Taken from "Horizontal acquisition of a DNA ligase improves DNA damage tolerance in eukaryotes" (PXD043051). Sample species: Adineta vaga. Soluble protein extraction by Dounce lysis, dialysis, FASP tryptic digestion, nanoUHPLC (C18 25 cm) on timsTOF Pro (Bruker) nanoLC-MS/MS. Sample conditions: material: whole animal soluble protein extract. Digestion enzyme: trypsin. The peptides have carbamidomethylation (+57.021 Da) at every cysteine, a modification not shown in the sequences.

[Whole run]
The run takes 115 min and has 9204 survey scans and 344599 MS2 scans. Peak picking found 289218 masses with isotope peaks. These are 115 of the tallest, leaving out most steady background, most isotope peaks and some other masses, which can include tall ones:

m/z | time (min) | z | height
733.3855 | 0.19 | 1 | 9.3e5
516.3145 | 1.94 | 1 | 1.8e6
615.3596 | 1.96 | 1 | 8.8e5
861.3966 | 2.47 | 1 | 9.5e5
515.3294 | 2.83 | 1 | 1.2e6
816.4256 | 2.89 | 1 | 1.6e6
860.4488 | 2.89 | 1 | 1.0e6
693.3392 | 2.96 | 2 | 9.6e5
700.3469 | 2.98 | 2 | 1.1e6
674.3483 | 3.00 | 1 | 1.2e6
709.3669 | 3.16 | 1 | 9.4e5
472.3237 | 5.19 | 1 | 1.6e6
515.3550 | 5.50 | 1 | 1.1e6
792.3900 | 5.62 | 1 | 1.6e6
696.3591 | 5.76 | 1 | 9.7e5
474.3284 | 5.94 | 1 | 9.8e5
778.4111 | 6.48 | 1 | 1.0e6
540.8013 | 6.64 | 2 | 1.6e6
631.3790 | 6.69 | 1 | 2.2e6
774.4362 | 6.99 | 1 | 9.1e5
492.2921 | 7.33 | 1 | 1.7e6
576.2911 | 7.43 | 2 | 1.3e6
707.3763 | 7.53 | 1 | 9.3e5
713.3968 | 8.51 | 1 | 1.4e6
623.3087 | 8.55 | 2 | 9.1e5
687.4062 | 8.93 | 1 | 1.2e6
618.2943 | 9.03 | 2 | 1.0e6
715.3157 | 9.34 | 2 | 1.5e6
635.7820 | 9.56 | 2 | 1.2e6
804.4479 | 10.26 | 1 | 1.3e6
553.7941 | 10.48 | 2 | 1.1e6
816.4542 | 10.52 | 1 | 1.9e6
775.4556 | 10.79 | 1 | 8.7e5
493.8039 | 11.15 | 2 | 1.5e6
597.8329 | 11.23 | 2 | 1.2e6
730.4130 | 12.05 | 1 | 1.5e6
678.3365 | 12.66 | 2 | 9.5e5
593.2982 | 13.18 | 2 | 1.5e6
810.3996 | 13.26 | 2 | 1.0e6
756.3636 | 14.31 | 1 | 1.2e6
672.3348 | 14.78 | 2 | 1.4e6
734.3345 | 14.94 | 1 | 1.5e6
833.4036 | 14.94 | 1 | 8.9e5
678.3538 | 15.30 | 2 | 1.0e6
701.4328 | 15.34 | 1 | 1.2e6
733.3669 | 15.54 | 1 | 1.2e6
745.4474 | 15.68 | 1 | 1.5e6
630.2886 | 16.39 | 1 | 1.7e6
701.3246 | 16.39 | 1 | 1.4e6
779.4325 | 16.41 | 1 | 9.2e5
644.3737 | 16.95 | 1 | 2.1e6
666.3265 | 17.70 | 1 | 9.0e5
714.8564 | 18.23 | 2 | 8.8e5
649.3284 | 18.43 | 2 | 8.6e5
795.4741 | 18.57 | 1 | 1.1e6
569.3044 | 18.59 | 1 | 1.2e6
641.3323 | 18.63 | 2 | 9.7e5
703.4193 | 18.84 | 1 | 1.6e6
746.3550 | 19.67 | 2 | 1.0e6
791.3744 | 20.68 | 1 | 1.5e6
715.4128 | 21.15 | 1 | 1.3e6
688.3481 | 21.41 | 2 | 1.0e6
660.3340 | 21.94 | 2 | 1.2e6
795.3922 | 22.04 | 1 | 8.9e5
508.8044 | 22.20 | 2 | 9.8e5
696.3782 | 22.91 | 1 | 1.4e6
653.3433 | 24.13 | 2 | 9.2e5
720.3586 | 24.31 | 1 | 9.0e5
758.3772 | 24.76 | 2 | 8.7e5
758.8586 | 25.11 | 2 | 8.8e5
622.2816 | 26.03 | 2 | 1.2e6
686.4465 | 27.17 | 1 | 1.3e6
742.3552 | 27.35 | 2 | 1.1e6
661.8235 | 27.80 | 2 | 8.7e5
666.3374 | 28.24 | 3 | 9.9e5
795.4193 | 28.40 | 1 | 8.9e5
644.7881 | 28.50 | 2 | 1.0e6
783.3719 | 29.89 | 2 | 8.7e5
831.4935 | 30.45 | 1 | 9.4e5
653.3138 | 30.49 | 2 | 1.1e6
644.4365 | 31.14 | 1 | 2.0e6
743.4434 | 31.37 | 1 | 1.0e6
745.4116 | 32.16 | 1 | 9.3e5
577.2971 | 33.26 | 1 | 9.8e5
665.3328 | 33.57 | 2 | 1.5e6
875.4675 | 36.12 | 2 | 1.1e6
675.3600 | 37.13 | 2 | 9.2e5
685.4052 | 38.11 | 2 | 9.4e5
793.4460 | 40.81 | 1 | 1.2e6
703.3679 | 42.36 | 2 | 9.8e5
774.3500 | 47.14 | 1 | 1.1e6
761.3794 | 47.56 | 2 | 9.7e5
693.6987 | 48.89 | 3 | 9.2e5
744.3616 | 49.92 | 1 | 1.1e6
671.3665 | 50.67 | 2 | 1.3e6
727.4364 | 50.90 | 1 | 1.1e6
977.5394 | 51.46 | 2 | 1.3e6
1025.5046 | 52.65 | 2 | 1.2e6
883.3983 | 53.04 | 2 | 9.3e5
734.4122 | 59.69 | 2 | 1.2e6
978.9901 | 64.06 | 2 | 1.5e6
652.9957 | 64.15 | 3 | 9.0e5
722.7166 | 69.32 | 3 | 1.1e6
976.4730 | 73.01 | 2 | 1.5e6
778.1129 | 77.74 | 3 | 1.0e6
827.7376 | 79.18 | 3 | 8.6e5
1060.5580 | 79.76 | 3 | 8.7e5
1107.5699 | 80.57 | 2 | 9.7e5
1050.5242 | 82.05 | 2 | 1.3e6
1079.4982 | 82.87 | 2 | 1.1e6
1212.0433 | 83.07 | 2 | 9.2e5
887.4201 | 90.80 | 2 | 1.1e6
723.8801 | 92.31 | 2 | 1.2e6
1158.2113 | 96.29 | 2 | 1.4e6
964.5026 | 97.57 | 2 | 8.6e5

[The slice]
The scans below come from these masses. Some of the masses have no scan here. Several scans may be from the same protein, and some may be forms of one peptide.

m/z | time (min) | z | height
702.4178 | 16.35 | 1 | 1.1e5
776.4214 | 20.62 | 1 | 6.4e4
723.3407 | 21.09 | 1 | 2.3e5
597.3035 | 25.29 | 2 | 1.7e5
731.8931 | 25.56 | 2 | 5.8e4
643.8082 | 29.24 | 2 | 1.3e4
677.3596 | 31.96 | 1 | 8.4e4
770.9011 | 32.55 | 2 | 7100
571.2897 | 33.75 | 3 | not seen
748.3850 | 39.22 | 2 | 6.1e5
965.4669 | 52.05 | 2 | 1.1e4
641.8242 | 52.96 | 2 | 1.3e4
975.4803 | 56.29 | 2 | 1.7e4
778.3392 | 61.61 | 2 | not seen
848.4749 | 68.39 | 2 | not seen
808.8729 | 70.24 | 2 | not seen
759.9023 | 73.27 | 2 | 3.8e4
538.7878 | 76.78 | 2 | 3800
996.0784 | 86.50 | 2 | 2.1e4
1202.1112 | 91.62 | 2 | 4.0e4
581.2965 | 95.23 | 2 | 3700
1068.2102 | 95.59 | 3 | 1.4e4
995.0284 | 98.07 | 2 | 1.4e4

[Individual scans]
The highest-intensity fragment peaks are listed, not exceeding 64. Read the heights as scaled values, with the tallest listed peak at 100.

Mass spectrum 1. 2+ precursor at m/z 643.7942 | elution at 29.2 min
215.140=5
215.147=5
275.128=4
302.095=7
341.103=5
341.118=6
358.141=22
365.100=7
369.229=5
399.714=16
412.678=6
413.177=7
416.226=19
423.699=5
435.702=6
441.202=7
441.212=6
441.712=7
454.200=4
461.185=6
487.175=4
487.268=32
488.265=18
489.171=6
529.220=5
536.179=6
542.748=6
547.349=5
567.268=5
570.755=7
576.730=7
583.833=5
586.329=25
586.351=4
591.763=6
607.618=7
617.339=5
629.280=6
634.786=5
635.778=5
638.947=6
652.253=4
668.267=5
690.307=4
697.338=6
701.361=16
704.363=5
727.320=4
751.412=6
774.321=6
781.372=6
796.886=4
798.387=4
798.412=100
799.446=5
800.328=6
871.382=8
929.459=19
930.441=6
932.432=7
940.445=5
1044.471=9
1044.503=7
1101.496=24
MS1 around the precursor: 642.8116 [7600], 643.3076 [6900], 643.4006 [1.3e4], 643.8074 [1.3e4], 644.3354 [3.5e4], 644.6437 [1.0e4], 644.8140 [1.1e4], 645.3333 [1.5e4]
Annotation: 416.226 = y4; 487.268 = y5 +A; 586.329 = y6 +V; 701.361 = y7 +D; 798.412 = y8 +P; 399.714 = y8 2+; 929.459 = y9 +M; 1044.471 = y10 +D; 1101.496 = y11 +G; 358.141 = b4; 489.171 = b5 +M; 800.328 = b8 +PDV; 781.372 = y8-NH3; 542.748 = y11-NH3 2+; 341.103 = b4-NH3; 461.185 = a5; 634.786 = parent-H2O 2+
Match: NAGDMPDVAPSGR (99%)
Source protein: Uncharacterized protein (EDS130_LOCUS6345, A0A813V0Y0, Adineta ricciae)

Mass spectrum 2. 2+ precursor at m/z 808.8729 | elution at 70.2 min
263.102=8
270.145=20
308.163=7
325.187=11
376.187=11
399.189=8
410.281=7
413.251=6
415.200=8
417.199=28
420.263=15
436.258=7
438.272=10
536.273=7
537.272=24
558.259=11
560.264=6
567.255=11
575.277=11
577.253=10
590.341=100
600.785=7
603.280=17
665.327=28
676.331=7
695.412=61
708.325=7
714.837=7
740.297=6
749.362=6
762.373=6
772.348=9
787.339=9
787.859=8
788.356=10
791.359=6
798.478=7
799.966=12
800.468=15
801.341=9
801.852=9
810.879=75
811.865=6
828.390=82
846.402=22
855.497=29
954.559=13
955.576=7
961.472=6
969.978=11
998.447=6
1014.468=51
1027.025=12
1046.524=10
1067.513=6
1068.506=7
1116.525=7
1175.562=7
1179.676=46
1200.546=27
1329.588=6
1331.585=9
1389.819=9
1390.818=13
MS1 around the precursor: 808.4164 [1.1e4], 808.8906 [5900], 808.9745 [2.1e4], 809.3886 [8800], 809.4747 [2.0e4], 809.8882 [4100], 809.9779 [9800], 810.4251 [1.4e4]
Annotation: 537.272 = y4; 665.327 = y5 +Q; 828.390 = y6 +Y; 1014.468 = y7 +W; 1200.546 = y8 +W; 600.785 = y8 2+; 1329.588 = y9 +E; 714.837 = y10 2+ +V; 417.199 = b4; 603.280 = b5 +W; 270.145 = b3-H2O; 399.189 = b4-H2O; 415.200 = int. VEW
Match: STVEWWYQDFQK (99%)
Source protein: Ig-like domain-containing protein (EDS130_LOCUS25404, A0A814WFY8, Adineta ricciae)

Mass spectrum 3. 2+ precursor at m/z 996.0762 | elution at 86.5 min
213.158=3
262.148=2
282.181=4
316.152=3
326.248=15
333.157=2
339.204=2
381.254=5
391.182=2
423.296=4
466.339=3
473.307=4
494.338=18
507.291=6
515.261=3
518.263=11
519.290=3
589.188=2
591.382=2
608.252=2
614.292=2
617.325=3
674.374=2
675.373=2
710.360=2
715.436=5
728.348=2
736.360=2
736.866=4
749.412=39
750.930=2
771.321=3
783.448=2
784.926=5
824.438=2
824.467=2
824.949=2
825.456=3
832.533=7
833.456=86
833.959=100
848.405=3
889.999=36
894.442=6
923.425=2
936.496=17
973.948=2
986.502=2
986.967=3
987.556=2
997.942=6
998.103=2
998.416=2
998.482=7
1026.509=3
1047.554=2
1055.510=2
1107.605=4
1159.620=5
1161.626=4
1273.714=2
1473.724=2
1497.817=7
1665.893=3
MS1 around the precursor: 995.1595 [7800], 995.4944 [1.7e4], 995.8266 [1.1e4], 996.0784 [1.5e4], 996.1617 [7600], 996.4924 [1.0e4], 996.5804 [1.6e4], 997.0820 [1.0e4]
Annotation: 473.307 = y4; 715.436 = y6 +LE; 1159.620 = y10; 1497.817 = y13 +PQI; 749.412 = y13 2+; 784.926 = y14 2+ +A; 1665.893 = y15 +P; 833.456 = y15 2+; 889.999 = y16 2+ +L; 213.158 = b2 +LV; 326.248 = b3 +L; 423.296 = b4 +P; 494.338 = b5 +A; 591.382 = b6 +P; 832.533 = b8 +QI; 824.949 = y15-NH3 2+; 466.339 = a5; 987.556 = parent-NH3 2+; 282.181 = int. LPA; 316.152 = int. ISD; 339.204 = int. PQI; 507.291 = int. PAPQI; 825.456 = y15-NH3 2+ iso1; 833.959 = y15 2+ iso1
Match: LVLPAPQISDIELEQVVK (45%) or LVLPAPQISDLELEQVVK (45%)
Leucine and isoleucine cannot be told apart here.
Source protein: Uncharacterized protein (EDS130_LOCUS1088, A0A813MZY1, Adineta ricciae)

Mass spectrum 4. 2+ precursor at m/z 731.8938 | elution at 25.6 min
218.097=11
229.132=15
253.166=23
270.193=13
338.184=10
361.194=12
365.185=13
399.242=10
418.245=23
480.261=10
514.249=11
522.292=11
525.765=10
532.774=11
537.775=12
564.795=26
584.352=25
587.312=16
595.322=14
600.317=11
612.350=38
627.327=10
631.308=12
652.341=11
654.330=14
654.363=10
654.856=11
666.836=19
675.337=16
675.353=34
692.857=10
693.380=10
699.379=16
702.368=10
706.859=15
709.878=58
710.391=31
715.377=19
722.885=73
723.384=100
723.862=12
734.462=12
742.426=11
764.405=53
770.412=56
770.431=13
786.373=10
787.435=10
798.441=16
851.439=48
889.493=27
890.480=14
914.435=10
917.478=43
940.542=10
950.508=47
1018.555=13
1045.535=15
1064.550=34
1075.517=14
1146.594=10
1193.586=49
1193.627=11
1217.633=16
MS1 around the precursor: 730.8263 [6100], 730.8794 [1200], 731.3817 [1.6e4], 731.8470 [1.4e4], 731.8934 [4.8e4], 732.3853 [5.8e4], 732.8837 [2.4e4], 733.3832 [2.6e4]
Annotation: 418.245 = y4; 693.380 = y6 +FQ; 764.405 = y7 +A; 851.439 = y8 +S; 950.508 = y9 +V; 1064.550 = y10 +N; 532.774 = y10 2+; 1193.586 = y11 +E; 675.353 = y12 2+ +R; 270.193 = b2 +LR; 399.242 = b3 +E; 612.350 = b5 +NV; 699.379 = b6 +S; 770.412 = b7 +A; 917.478 = b8 +F; 1045.535 = b9 +Q; 1146.594 = b10 +T; 1217.633 = b11 +A; 229.132 = y2-NH3; 338.184 = y6-H2O 2+; 666.836 = y12-NH3 2+; 253.166 = b2-NH3; 595.322 = b5-NH3; 564.795 = b10-H2O 2+; 600.317 = b11-H2O 2+; 584.352 = a5; 742.426 = a7; 889.493 = a8; 722.885 = parent-H2O 2+; 723.384 = parent-NH3 2+
Match: LRENVSAFQTAAR (99%)
Source protein: Calponin-homology (CH) domain-containing protein (KXQ929_LOCUS2056, A0A818JP88, Adineta steineri)

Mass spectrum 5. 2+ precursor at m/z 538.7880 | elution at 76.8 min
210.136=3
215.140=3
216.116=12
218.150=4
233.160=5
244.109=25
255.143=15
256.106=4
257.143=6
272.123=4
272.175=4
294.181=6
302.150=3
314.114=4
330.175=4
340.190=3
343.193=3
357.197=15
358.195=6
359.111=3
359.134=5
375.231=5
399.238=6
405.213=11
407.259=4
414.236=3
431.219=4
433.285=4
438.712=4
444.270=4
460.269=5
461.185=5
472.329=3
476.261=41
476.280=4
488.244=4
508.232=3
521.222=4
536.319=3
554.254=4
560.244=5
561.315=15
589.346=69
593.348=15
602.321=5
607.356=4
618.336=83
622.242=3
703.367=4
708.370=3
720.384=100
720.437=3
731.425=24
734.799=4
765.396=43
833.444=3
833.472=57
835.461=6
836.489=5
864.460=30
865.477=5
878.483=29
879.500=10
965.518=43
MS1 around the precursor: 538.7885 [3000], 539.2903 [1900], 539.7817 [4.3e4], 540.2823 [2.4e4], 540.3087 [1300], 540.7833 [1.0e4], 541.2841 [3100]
Annotation: 272.175 = y2 +PR; 476.261 = y4 +GF; 589.346 = y5 +I; 720.384 = y6 +M; 833.472 = y7 +I; 244.109 = b2 +GW; 357.197 = b3 +I; 255.143 = y2-NH3; 703.367 = y6-NH3; 216.116 = a2; 302.150 = int. GFP
Match: GWIMIGFPR (98%)
Source protein: Adenylate kinase 8 (JYZ213_LOCUS25669, A0A814UUG3, Adineta steineri)

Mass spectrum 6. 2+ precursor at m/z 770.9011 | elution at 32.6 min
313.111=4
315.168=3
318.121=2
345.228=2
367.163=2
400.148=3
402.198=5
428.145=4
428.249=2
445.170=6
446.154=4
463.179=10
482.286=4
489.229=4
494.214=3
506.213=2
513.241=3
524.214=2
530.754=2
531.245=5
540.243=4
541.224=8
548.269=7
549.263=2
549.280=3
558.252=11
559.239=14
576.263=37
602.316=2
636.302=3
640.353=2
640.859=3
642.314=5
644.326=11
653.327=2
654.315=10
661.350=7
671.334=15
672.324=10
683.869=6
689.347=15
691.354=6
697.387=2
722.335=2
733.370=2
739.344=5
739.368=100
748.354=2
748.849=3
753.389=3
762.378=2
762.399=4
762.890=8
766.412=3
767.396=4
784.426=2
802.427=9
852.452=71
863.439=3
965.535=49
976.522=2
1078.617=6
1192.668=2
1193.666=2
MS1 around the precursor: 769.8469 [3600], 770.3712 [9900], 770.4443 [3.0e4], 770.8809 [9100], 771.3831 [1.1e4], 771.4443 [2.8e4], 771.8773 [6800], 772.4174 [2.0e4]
Annotation: 345.228 = y3 +VAR; 482.286 = y4 +H; 642.314 = y5 +C; 739.368 = y6 +P; 852.452 = y7 +L; 965.535 = y8 +I; 1078.617 = y9 +I; 1192.668 = y10 +N; 640.353 = y11 2+ +S; 683.869 = y12 2+ +S; 463.179 = b5; 576.263 = b6 +I; 689.347 = b7 +I; 802.427 = b8 +L; 722.335 = y6-NH3; 445.170 = b5-H2O; 446.154 = b5-NH3; 558.252 = b6-H2O; 559.239 = b6-NH3; 671.334 = b7-H2O; 672.324 = b7-NH3; 784.426 = b8-H2O; 548.269 = a6; 661.350 = a7; 315.168 = int. SNI; 402.198 = int. SSNI; 428.249 = int. SNII; 640.859 = y11 2+ iso1; 1193.666 = y10 iso1
Match: SSSSNIILPCHVAR (99%)
Source protein: Ig-like domain-containing protein (EDS130_LOCUS25404, A0A814WFY8, Adineta ricciae)

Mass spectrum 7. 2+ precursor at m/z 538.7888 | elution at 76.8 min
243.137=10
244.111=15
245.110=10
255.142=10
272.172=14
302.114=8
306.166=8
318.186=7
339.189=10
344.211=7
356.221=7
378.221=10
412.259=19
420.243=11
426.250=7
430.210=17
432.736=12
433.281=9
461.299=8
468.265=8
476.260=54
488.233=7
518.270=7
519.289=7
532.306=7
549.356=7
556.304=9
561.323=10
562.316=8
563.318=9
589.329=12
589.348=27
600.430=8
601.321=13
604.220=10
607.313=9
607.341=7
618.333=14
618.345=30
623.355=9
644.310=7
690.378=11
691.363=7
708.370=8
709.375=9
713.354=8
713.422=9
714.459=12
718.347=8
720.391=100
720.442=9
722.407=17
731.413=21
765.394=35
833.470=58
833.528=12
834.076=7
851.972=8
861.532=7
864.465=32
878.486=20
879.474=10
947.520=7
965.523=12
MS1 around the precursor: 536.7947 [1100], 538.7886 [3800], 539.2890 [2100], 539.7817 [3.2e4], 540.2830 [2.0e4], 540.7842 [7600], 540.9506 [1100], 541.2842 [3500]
The same precursor as scan 5 and at about the same time. The peaks in common include that scan's b2, y2, y4, y5, y6 and y7.
Annotation: 272.172 = y2 +PR; 476.260 = y4 +GF; 589.348 = y5 +I; 720.391 = y6 +M; 833.470 = y7 +I; 244.111 = b2 +GW; 488.233 = b4 +IM; 601.321 = b5 +I; 255.142 = y2-NH3
Match: GWIMIGFPR (99%)
Source protein: Adenylate kinase 8 (JYZ213_LOCUS25669, A0A814UUG3, Adineta steineri)

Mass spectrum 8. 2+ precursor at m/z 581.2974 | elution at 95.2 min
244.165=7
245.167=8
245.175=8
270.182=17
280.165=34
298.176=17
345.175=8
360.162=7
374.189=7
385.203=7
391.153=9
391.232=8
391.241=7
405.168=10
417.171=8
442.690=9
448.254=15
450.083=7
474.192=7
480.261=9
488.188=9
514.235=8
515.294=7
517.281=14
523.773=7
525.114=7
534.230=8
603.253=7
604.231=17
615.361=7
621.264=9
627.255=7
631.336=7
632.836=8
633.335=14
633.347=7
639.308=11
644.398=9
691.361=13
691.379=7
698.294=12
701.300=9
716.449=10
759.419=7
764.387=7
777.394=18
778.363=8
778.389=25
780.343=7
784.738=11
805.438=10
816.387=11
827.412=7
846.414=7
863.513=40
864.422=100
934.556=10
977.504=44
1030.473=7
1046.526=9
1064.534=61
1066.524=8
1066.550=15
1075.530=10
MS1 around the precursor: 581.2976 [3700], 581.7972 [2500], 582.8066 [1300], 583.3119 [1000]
Annotation: 244.165 = y2 +PK; 391.232 = y3 +F; 448.254 = y4 +G; 633.335 = y6 +NA; 777.394 = y8 +SG; 864.422 = y9 +S; 977.504 = y10 +I; 1064.534 = y11 +S; 298.176 = b3 +PSI; 385.203 = b4 +S; 846.414 = y9-H2O; 1046.526 = y11-H2O; 523.773 = y11-H2O 2+; 280.165 = b3-H2O; 270.182 = a3; 345.175 = int. ISSG
Match: PSISSGNAGFPK (99%)
Source protein: Histone H2A (XAT740_LOCUS30293, A0A815FTC8, Adineta ricciae)

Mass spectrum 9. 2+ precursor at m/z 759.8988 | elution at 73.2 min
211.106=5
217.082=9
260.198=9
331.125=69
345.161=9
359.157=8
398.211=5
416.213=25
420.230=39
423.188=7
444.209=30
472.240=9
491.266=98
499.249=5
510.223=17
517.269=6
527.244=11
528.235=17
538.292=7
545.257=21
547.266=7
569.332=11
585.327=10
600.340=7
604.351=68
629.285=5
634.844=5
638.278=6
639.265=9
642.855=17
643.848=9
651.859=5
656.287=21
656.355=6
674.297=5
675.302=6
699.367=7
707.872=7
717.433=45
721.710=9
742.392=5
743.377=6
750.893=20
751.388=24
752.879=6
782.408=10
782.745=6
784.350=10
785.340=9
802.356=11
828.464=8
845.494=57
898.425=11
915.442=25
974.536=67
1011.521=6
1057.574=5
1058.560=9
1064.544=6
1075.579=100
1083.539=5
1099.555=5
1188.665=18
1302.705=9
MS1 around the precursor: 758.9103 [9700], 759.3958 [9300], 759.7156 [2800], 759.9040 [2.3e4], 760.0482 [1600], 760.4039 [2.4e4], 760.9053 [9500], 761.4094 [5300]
Annotation: 260.198 = y2 +LK; 420.230 = y3 +C; 491.266 = y4 +A; 604.351 = y5 +I; 717.433 = y6 +L; 845.494 = y7 +Q; 974.536 = y8 +E; 1075.579 = y9 +T; 538.292 = y9 2+; 1188.665 = y10 +L; 1302.705 = y11 +N; 651.859 = y11 2+; 217.082 = b2 +SE; 331.125 = b3 +N; 444.209 = b4 +L; 545.257 = b5 +T; 674.297 = b6 +E; 802.356 = b7 +Q; 915.442 = b8 +L; 1099.555 = b10 +IA; 828.464 = y7-NH3; 1057.574 = y9-H2O; 1058.560 = y9-NH3; 642.855 = y11-H2O 2+; 707.872 = y12-NH3 2+; 527.244 = b5-H2O; 528.235 = b5-NH3; 656.287 = b6-H2O; 784.350 = b7-H2O; 785.340 = b7-NH3; 898.425 = b8-NH3; 416.213 = a4; 750.893 = parent-H2O 2+; 751.388 = parent-NH3 2+; 345.161 = int. IAC; 359.157 = int. TEQ; 472.240 = int. LTEQ
Match: SENLTEQLIACLK (99%)
Source protein: Interferon-related developmental regulator N-terminal domain-containing protein (QVE165_LOCUS17181, A0A814JVC6, Adineta steineri)

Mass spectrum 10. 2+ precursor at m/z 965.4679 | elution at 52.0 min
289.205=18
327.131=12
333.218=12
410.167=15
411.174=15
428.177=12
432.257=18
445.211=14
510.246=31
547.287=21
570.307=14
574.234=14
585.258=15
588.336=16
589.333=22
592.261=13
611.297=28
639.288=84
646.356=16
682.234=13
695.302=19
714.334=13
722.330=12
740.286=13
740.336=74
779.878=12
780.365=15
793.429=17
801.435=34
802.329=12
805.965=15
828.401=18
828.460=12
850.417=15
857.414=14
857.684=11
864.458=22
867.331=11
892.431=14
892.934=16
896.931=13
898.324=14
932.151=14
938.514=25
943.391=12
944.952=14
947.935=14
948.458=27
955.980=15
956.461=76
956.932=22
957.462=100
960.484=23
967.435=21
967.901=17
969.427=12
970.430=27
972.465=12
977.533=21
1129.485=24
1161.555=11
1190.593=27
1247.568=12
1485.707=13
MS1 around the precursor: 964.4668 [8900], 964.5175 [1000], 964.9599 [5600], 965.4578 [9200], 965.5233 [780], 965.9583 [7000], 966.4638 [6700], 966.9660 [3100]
Annotation: 432.257 = y4; 547.287 = y5 +D; 646.356 = y6 +V; 793.429 = y7 +F; 864.458 = y8 +A; 977.533 = y9 +L; 445.211 = b4; 695.302 = b6 +YS; 892.431 = y17-H2O 2+; 892.934 = y17-NH3 2+; 327.131 = b3-NH3; 428.177 = b4-NH3; 956.461 = parent-H2O 2+
Match: QTNTYSGSNLAFVDGTVR (90%) or FAGPHETPYEGGVWNIR (5%)
Different peptides fit this precursor.
Source protein: Uncharacterized protein (XAT740_LOCUS4590, A0A813UTC9, Adineta ricciae)

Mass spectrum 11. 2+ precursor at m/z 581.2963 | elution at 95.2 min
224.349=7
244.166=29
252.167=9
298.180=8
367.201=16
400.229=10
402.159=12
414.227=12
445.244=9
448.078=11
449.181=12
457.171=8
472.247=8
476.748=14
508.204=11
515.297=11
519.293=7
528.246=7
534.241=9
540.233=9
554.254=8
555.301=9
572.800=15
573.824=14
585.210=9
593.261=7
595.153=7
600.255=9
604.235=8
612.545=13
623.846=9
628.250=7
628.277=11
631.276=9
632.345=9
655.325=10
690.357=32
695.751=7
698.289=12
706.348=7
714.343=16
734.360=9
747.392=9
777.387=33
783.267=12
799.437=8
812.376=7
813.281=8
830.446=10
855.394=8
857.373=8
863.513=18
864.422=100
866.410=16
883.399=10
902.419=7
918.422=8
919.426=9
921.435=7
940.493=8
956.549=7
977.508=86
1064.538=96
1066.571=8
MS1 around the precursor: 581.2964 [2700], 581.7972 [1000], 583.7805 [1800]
Same precursor as scan 8 and at about the same time. The peaks in common include scan 8's b3, y2, y8, y9, y10 and y11.
Annotation: 244.166 = y2 +PK; 519.293 = y5 +AGF; 690.357 = y7 +GN; 777.387 = y8 +S; 864.422 = y9 +S; 977.508 = y10 +I; 1064.538 = y11 +S; 298.180 = b3 +PSI; 472.247 = b5 +SS; 714.343 = b8 +GNA; 918.422 = b10 +GF; 367.201 = b4-H2O; 919.426 = b10 iso1
Match: PSISSGNAGFPK (99%)
Source protein: Histone H2A (XAT740_LOCUS30293, A0A815FTC8, Adineta ricciae)

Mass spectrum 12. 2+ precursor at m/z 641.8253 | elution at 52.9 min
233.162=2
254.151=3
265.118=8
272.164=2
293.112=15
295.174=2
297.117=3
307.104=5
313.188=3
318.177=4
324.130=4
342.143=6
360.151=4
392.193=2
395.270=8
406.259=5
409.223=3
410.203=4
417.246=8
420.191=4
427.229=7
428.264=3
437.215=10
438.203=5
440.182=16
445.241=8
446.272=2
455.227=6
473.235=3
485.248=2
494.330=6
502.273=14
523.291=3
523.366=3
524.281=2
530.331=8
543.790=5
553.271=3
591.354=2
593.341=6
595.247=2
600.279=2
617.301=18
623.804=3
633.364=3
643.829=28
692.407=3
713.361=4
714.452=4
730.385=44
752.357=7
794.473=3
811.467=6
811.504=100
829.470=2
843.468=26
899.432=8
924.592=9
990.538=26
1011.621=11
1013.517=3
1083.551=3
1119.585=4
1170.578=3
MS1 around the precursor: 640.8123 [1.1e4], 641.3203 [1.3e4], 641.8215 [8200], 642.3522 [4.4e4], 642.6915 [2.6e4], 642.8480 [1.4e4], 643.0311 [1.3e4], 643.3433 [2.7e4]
Annotation: 502.273 = y4; 617.301 = y5 +D; 730.385 = y6 +L; 843.468 = y7 +L; 990.538 = y8 +F; 1119.585 = y9 +E; 293.112 = b2 +YE; 440.182 = b3 +F; 553.271 = b4 +L; 485.248 = y4-NH3; 600.279 = y5-NH3; 713.361 = y6-NH3; 265.118 = a2
Match: YEFLLDQAQR (99%)
Source protein: a variant or close relative of Uncharacterized protein (EDS130_LOCUS1088, A0A813MZY1, Adineta ricciae)

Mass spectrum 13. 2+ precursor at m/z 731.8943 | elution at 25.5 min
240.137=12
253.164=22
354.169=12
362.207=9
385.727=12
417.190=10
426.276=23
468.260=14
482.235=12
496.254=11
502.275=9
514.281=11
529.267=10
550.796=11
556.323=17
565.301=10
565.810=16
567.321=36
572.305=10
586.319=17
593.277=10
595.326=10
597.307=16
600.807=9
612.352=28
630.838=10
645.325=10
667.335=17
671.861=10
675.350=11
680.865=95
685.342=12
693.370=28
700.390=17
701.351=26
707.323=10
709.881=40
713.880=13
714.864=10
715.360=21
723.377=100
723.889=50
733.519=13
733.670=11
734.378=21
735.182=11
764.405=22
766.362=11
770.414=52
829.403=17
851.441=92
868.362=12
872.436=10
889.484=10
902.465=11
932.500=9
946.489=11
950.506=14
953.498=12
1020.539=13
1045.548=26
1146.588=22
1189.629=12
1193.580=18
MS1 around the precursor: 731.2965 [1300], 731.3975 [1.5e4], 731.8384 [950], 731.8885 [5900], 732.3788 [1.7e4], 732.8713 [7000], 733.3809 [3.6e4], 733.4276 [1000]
Same precursor as scan 4 and at about the same time. The peaks in common include scan 4's b9, b10, y6, y7, y8, y9, y11 and y12 2+.
Annotation: 693.370 = y6; 764.405 = y7 +A; 851.441 = y8 +S; 950.506 = y9 +V; 1193.580 = y11 +EN; 597.307 = y11 2+; 675.350 = y12 2+ +R; 612.352 = b5; 770.414 = b7 +SA; 1045.548 = b9 +FQ; 1146.588 = b10 +T; 529.267 = y5-NH3; 932.500 = y9-H2O; 253.164 = b2-NH3; 496.254 = b4-NH3; 595.326 = b5-NH3; 600.807 = b11-NH3 2+; 723.377 = parent-NH3 2+
Match: LRENVSAFQTAAR (99%)
Source protein: Calponin-homology (CH) domain-containing protein (KXQ929_LOCUS2056, A0A818JP88, Adineta steineri)

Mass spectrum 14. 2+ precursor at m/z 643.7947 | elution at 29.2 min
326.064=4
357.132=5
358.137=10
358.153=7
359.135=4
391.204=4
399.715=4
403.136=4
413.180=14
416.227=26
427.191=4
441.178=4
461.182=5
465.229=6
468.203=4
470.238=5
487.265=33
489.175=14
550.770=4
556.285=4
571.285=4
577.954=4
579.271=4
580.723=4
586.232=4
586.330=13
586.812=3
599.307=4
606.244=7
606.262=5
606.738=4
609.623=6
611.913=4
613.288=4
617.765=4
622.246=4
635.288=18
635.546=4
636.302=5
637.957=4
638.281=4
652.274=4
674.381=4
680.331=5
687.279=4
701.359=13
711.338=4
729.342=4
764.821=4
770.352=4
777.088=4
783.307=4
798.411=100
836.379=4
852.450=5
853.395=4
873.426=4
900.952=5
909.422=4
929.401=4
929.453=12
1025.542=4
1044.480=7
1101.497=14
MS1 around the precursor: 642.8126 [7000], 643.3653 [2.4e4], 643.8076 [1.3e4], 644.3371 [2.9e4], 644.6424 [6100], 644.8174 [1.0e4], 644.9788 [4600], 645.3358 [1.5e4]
The same precursor as scan 1 and at about the same time. Recurring here: that scan's y5, y6, y7, y8, y8 2+, y9, y10 and y11.
Annotation: 416.227 = y4; 487.265 = y5 +A; 586.330 = y6 +V; 701.359 = y7 +D; 798.411 = y8 +P; 399.715 = y8 2+; 929.453 = y9 +M; 465.229 = y9 2+; 1044.480 = y10 +D; 1101.497 = y11 +G; 358.137 = b4; 489.175 = b5 +M; 586.232 = b6 +P; 470.238 = y5-NH3; 783.307 = b8-NH3; 461.182 = a5; 635.288 = parent-NH3 2+
Match: NAGDMPDVAPSGR (99%)
Source protein: Uncharacterized protein (EDS130_LOCUS6345, A0A813V0Y0, Adineta ricciae)

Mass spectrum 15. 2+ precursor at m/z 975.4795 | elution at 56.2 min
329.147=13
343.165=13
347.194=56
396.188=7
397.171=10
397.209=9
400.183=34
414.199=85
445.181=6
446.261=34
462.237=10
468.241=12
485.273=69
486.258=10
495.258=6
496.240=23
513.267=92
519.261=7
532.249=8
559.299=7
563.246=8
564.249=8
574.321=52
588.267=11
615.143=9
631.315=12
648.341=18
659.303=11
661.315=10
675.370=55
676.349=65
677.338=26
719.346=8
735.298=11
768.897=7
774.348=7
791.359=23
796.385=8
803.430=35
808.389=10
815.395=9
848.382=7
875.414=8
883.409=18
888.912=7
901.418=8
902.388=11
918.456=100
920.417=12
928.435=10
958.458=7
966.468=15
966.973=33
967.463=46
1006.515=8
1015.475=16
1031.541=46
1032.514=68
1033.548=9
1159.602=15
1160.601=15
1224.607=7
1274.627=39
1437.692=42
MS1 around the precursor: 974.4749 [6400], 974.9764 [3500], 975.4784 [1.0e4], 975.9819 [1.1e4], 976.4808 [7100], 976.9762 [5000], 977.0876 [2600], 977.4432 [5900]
Annotation: 347.194 = y3 +EAK; 446.261 = y4 +V; 574.321 = y5 +Q; 675.370 = y6 +T; 803.430 = y7 +Q; 918.456 = y8 +D; 1031.541 = y9 +I; 1159.602 = y10 +Q; 1274.627 = y11 +D; 1437.692 = y12 +Y; 719.346 = y12 2+; 883.409 = y15 2+ +NDV; 414.199 = b4; 513.267 = b5 +V; 791.359 = b7 +YD; 1032.514 = b9 +QI; 396.188 = b4-H2O; 397.171 = b4-NH3; 495.258 = b5-H2O; 496.240 = b5-NH3; 659.303 = b6-NH3; 901.418 = b8-H2O; 902.388 = b8-NH3; 1015.475 = b9-NH3; 485.273 = a5; 966.468 = parent-H2O 2+; 966.973 = parent-NH3 2+; 329.147 = int. NDV; 343.165 = int. LND; 1160.601 = y10 iso1
Match: ALNDVYDQIDQTQVEAK (99%)
Source protein: Uncharacterized protein (EDS130_LOCUS1088, A0A813MZY1, Adineta ricciae)

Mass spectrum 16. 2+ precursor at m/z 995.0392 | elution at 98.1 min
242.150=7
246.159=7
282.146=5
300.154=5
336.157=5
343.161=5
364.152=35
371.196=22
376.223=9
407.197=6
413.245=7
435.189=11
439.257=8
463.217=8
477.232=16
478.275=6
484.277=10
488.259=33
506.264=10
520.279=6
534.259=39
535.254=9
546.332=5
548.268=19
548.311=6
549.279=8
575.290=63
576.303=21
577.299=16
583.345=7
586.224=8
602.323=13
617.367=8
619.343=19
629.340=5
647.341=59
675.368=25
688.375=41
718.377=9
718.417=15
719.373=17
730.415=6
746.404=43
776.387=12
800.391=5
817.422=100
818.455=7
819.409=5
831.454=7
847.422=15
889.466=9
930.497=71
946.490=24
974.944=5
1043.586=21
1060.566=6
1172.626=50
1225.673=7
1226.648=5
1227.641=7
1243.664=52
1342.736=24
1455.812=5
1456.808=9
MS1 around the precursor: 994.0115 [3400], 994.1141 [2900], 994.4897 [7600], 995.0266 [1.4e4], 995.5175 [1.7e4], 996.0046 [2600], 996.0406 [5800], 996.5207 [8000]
Annotation: 246.159 = y2 +AR; 488.259 = y5 +GNA; 575.290 = y6 +S; 688.375 = y7 +L; 817.422 = y8 +E; 930.497 = y9 +L; 1043.586 = y10 +L; 1172.626 = y11 +E; 1243.664 = y12 +A; 1342.736 = y13 +V; 1455.812 = y14 +L; 242.150 = b3 +AVA; 371.196 = b4 +E; 534.259 = b5 +Y; 647.341 = b6 +L; 746.404 = b7 +V; 946.490 = b9 +AE; 800.391 = y8-NH3; 1226.648 = y12-NH3; 506.264 = a5; 619.343 = a6; 718.417 = a7; 282.146 = int. VAE-H2O; 300.154 = int. VAE; 364.152 = int. AEY; 376.223 = int. YLV; 463.217 = int. VAEY; 477.232 = int. AEYL; 1227.641 = y12-NH3 iso1; 1456.808 = y14 iso1
Match: AVAEYLVAELLELSGNAAR (99%)
Source protein: Histone H2A (XAT740_LOCUS30293, A0A815FTC8, Adineta ricciae)

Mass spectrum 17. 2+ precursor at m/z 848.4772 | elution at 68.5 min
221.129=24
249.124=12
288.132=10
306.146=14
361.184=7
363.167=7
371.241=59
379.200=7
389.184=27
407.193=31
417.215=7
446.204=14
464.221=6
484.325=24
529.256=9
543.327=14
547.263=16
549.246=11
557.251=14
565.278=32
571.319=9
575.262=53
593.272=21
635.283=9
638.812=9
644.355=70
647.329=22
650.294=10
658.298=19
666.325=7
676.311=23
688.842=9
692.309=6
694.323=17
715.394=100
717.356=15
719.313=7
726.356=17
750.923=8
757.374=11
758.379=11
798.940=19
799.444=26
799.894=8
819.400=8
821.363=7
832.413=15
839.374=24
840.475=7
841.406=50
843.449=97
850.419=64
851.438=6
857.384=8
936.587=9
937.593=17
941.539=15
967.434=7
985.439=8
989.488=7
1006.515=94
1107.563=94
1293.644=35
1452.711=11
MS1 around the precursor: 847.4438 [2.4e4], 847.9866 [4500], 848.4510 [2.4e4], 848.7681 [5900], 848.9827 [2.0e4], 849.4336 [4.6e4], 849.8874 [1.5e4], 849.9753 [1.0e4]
Annotation: 543.327 = y5; 941.539 = y9; 798.940 = y15 2+; 417.215 = b4; 799.444 = y15 2+ iso1
Match: VPYGPLQGEVLPSIAR (90%)
Source protein: Histone H2A (XAT740_LOCUS30293, A0A815FTC8, Adineta ricciae)

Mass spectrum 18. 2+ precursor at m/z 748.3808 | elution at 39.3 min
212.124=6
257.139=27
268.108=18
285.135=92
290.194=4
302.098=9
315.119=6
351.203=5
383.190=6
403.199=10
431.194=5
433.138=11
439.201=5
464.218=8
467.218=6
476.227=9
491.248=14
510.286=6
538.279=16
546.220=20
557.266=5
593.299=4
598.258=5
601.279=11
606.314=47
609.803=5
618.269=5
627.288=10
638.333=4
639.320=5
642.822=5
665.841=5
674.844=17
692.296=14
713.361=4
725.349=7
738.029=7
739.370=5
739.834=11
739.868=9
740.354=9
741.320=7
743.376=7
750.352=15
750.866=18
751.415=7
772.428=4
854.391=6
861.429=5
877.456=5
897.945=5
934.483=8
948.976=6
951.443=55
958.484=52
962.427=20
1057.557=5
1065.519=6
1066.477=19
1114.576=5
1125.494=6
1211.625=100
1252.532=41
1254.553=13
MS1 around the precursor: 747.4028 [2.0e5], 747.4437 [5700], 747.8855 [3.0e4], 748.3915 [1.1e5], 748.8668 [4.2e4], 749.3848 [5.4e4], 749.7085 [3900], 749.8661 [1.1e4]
Annotation: 464.218 = y4; 601.279 = y5 +H; 861.429 = y7 +IF; 958.484 = y8 +P; 1057.557 = y9 +V; 1114.576 = y10 +G; 1211.625 = y11 +P; 606.314 = y11 2+; 674.844 = y12 2+ +H; 285.135 = b2 +FH; 538.279 = b5 +PGV; 609.803 = b11 2+; 665.841 = y12-H2O 2+; 257.139 = a2; 510.286 = a5; 739.370 = parent-H2O 2+; 739.868 = parent-NH3 2+; 351.203 = int. PGVP
Match: FHPGVPIFHEGMK (99%)
Source protein: Cysteine and histidine-rich domain-containing protein 1 (EDS130_LOCUS20218, A0A813S9Q2, Adineta ricciae)
Likely also present: IMGEDPESFTQDK, 2+, precursor 748.83. Ions: 431.194 = b4; 491.248 = y4; 546.220 = b5; 725.349 = y6; 854.391 = y7; 951.443 = y8; 1252.532 = y11

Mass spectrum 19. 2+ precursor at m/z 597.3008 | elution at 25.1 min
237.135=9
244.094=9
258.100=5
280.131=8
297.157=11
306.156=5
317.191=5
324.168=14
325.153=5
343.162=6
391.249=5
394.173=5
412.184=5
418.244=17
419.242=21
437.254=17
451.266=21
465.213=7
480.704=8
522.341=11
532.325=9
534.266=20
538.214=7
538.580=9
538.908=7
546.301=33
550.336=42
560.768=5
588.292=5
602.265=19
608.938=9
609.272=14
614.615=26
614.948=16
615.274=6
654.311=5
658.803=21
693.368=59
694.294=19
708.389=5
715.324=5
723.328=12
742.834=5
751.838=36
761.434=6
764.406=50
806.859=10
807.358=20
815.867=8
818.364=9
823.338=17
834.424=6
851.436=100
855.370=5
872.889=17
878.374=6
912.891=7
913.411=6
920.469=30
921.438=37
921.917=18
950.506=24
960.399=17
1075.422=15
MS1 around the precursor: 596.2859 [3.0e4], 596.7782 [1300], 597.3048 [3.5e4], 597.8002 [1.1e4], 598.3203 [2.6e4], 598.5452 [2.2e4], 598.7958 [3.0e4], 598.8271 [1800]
Against scan 4, this peptide measures about 269.19 Da lighter. Recurring here: that scan's y4, y6, y7, y8 and y9. Shifted by that mass: scan 4's b5 to 343.162 (b3 here).
Annotation: 317.191 = y3 +AAR; 418.244 = y4 +T; 546.301 = y5 +Q; 693.368 = y6 +F; 764.406 = y7 +A; 851.436 = y8 +S; 950.506 = y9 +V; 244.094 = b2 +EN; 343.162 = b3 +V; 325.153 = b3-H2O; 412.184 = b4-H2O; 588.292 = parent-H2O 2+
Match: ENVSAFQTAAR (99%)
Source protein: Calponin-homology (CH) domain-containing protein (KXQ929_LOCUS2056, A0A818JP88, Adineta steineri)

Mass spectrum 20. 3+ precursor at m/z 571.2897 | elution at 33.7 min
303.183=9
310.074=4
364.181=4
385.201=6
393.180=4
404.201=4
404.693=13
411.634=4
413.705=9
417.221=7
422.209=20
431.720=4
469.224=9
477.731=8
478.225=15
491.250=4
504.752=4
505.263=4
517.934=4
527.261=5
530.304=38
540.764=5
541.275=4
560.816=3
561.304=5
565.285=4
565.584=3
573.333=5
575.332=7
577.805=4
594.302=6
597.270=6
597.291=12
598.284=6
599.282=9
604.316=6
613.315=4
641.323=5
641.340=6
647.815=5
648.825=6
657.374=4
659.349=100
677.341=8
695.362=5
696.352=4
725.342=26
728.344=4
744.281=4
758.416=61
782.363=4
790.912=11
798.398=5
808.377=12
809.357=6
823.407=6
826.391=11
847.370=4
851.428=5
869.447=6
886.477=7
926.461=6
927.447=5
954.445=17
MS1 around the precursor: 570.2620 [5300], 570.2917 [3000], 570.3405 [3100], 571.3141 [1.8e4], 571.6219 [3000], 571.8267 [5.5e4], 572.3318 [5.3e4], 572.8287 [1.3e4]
Annotation: 303.183 = y3 +AGR; 417.221 = y4 +N; 530.304 = y5 +L; 659.349 = y6 +E; 758.416 = y7 +V; 886.477 = y8 +Q; 790.912 = y14 2+; 385.201 = b3 +MPR; 597.291 = b5 +PD; 725.342 = b6 +Q; 826.391 = b7 +T; 413.705 = b7 2+; 954.445 = b8 +Q; 477.731 = b8 2+; 527.261 = b9 2+ +V; 641.340 = y6-H2O; 869.447 = y8-NH3; 808.377 = b7-H2O; 809.357 = b7-NH3; 404.693 = b7-H2O 2+; 696.352 = b12-H2O 2+; 798.398 = a7; 565.285 = parent-H2O 3+; 594.302 = int. PRPDQ
Match: MPRPDQTQVELNAGR (99%)
Source protein: Cysteine and histidine-rich domain-containing protein 1 (EDS130_LOCUS20218, A0A813S9Q2, Adineta ricciae)

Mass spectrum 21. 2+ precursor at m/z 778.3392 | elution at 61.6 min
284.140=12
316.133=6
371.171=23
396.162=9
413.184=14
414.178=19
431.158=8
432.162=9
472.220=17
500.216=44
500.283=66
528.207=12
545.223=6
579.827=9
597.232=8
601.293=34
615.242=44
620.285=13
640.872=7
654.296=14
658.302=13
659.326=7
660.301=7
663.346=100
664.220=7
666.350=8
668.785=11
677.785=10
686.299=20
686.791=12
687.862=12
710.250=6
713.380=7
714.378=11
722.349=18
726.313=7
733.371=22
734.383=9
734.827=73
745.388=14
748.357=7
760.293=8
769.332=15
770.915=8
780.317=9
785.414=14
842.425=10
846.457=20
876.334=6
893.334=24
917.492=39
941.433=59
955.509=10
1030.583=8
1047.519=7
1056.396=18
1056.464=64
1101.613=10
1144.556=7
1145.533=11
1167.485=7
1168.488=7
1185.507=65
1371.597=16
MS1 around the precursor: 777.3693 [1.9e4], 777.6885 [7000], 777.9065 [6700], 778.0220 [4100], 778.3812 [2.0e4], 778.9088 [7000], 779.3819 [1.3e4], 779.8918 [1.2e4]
Annotation: 500.283 = y4; 663.346 = y5 +Y; 941.433 = y7 +YD; 1056.464 = y8 +D; 1185.507 = y9 +E; 1371.597 = y10 +W; 686.299 = y10 2+; 734.827 = y11 2+ +P; 371.171 = b3 +SPW; 500.216 = b4 +E; 615.242 = b5 +D; 893.334 = b7 +YD; 1056.396 = b8 +Y; 1167.485 = y9-H2O; 1168.488 = y9-NH3; 677.785 = y10-NH3 2+; 726.313 = y11-NH3 2+; 597.232 = b5-H2O; 760.293 = b6-H2O; 472.220 = a4; 769.332 = parent-H2O 2+; 284.140 = int. PW; 413.184 = int. PWE; 431.158 = int. WED; 528.207 = int. PWED
Match: SPWEDYDYPLDR (99%)
Source protein: Uncharacterized protein (EDS130_LOCUS6345, A0A813V0Y0, Adineta ricciae)

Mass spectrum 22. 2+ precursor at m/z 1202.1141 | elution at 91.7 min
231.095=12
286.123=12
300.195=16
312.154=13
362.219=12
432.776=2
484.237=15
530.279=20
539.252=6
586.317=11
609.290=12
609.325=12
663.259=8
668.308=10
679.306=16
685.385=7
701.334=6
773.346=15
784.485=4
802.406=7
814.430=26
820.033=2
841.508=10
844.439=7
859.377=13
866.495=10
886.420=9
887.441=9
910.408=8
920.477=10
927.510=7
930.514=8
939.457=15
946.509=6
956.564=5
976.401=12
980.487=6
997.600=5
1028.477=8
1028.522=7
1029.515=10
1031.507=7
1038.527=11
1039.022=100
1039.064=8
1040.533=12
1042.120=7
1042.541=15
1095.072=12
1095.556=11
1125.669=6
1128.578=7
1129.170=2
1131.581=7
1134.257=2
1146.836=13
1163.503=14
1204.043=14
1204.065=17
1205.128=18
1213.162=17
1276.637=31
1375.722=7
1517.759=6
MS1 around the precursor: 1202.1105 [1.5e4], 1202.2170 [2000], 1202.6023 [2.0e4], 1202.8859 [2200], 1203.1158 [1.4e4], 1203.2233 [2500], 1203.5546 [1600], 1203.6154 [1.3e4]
Annotation: none made
Match: unassigned

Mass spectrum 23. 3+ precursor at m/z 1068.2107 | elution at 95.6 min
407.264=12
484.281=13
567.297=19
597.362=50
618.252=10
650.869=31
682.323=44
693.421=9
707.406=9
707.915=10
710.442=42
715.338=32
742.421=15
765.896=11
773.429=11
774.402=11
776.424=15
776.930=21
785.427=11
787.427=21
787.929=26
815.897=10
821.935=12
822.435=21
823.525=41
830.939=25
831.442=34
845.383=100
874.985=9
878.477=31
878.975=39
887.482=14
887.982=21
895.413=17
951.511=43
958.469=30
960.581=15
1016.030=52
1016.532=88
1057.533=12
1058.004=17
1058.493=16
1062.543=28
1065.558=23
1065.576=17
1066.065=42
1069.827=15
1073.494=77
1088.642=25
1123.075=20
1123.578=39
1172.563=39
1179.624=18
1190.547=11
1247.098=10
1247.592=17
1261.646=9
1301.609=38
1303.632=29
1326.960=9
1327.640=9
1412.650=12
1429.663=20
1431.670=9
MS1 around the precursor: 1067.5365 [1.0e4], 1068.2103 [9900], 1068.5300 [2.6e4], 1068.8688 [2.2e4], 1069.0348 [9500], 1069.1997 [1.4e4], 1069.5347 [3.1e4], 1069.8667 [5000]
Annotation: 407.264 = y3 +FLK; 567.297 = y4 +C; 682.323 = y5 +D; 845.383 = y6 +Y; 958.469 = y7 +I; 1073.494 = y8 +D; 1172.563 = y9 +V; 1301.609 = y10 +E; 1429.663 = y11 +Q; 715.338 = y11 2+; 895.413 = y14 2+ +CSL; 1058.004 = y17 2+ +PDL; 1190.547 = y19 2+ +HQ; 1247.098 = y20 2+ +I; 1303.632 = y21 2+ +L; 484.281 = b4; 597.362 = b5 +I; 710.442 = b6 +L; 823.525 = b7 +I; 960.581 = b8 +H; 1088.642 = b9 +Q; 650.869 = b11 2+ +PD; 707.406 = b12 2+ +L; 787.427 = b13 2+ +C; 830.939 = b14 2+ +S; 887.482 = b15 2+ +L; 951.511 = b16 2+ +Q; 1016.030 = b17 2+ +E; 1065.558 = b18 2+ +V; 1123.075 = b19 2+ +D; 1179.624 = b20 2+ +I; 1412.650 = y11-NH3; 693.421 = b6-NH3; 821.935 = b14-H2O 2+; 822.435 = b14-NH3 2+; 878.477 = b15-H2O 2+; 878.975 = b15-NH3 2+; 1062.543 = parent-NH3 3+; 787.929 = b13 2+ iso1; 831.442 = b14 2+ iso1; 887.982 = b15 2+ iso1; 1016.532 = b17 2+ iso1; 1066.065 = b18 2+ iso1; 1123.578 = b19 2+ iso1; 1247.592 = y20 2+ iso1
Match: ILEQILIHQPDLCSLQEVDIYDCFLK (99%)
Source protein: Nocturnin (XAT740_LOCUS52385, A0A816DCB8, Adineta ricciae)

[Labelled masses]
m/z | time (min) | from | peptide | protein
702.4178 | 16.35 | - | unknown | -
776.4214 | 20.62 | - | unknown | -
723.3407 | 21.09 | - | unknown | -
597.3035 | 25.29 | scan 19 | ENVSAFQTAAR | Calponin-homology (CH) domain-containing protein (A0A818JP88)
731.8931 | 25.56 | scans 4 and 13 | LRENVSAFQTAAR | Calponin-homology (CH) domain-containing protein (A0A818JP88)
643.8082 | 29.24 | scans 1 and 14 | NAGDMPDVAPSGR | Uncharacterized protein (A0A813V0Y0)
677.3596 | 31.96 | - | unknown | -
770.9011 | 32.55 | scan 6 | SSSSNIILPCHVAR | Ig-like domain-containing protein (A0A814WFY8)
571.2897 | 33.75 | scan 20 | MPRPDQTQVELNAGR | Cysteine and histidine-rich domain-containing protein 1 (A0A813S9Q2)
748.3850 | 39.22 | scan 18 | FHPGVPIFHEGMK | Cysteine and histidine-rich domain-containing protein 1 (A0A813S9Q2)
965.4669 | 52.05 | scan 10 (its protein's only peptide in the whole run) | QTNTYSGSNLAFVDGTVR | Uncharacterized protein (A0A813UTC9) (rests on one peptide)
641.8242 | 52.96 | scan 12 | YEFLLDQAQR | a variant or close relative of Uncharacterized protein (A0A813MZY1)
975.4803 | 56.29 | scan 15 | ALNDVYDQIDQTQVEAK | Uncharacterized protein (A0A813MZY1)
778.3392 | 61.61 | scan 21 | SPWEDYDYPLDR | Uncharacterized protein (A0A813V0Y0)
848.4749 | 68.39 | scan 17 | VPYGPLQGEVLPSIAR | Histone H2A (A0A815FTC8)
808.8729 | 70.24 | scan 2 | STVEWWYQDFQK | Ig-like domain-containing protein (A0A814WFY8)
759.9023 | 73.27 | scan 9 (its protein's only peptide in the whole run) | SENLTEQLIACLK | Interferon-related developmental regulator N-terminal domain-containing protein (A0A814JVC6) (rests on one peptide)
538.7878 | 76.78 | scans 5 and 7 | GWIMIGFPR | Adenylate kinase 8 (A0A814UUG3)
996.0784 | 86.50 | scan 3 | LVLPAPQISDIELEQVVK (I or L uncertain) | Uncharacterized protein (A0A813MZY1)
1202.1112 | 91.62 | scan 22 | unknown | -
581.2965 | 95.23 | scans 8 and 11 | PSISSGNAGFPK | Histone H2A (A0A815FTC8)
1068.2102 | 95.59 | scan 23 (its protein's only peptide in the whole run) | ILEQILIHQPDLCSLQEVDIYDCFLK | Nocturnin (A0A816DCB8) (rests on one peptide)
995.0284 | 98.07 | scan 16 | AVAEYLVAELLELSGNAAR | Histone H2A (A0A815FTC8)

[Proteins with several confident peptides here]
- Scans 1, 14 and 21: 2 peptides of Uncharacterized protein (EDS130_LOCUS6345, A0A813V0Y0, Adineta ricciae). These scans cover residues 68-80 and 85-96 of its 183 residues.
- Scans 2 and 6: 2 peptides of Ig-like domain-containing protein (EDS130_LOCUS25404, A0A814WFY8, Adineta ricciae). These scans cover residues 55-68 and 72-83 of its 393 residues.
- Scans 3, 12 and 15: 3 peptides of Uncharacterized protein (EDS130_LOCUS1088, A0A813MZY1, Adineta ricciae) or of its close relatives.
- Scans 4, 13 and 19: 2 peptides of Calponin-homology (CH) domain-containing protein (KXQ929_LOCUS2056, A0A818JP88, Adineta steineri). These scans cover residues 336-348 of its 441 residues.
- Scans 8, 11, 16 and 17: 3 peptides of Histone H2A (XAT740_LOCUS30293, A0A815FTC8, Adineta ricciae). These scans cover residues 50-68, 308-319 and 831-846 of its 855 residues.
- Scans 18 and 20: 2 peptides of Cysteine and histidine-rich domain-containing protein 1 (EDS130_LOCUS20218, A0A813S9Q2, Adineta ricciae). These scans cover residues 178-190 and 257-271 of its 333 residues.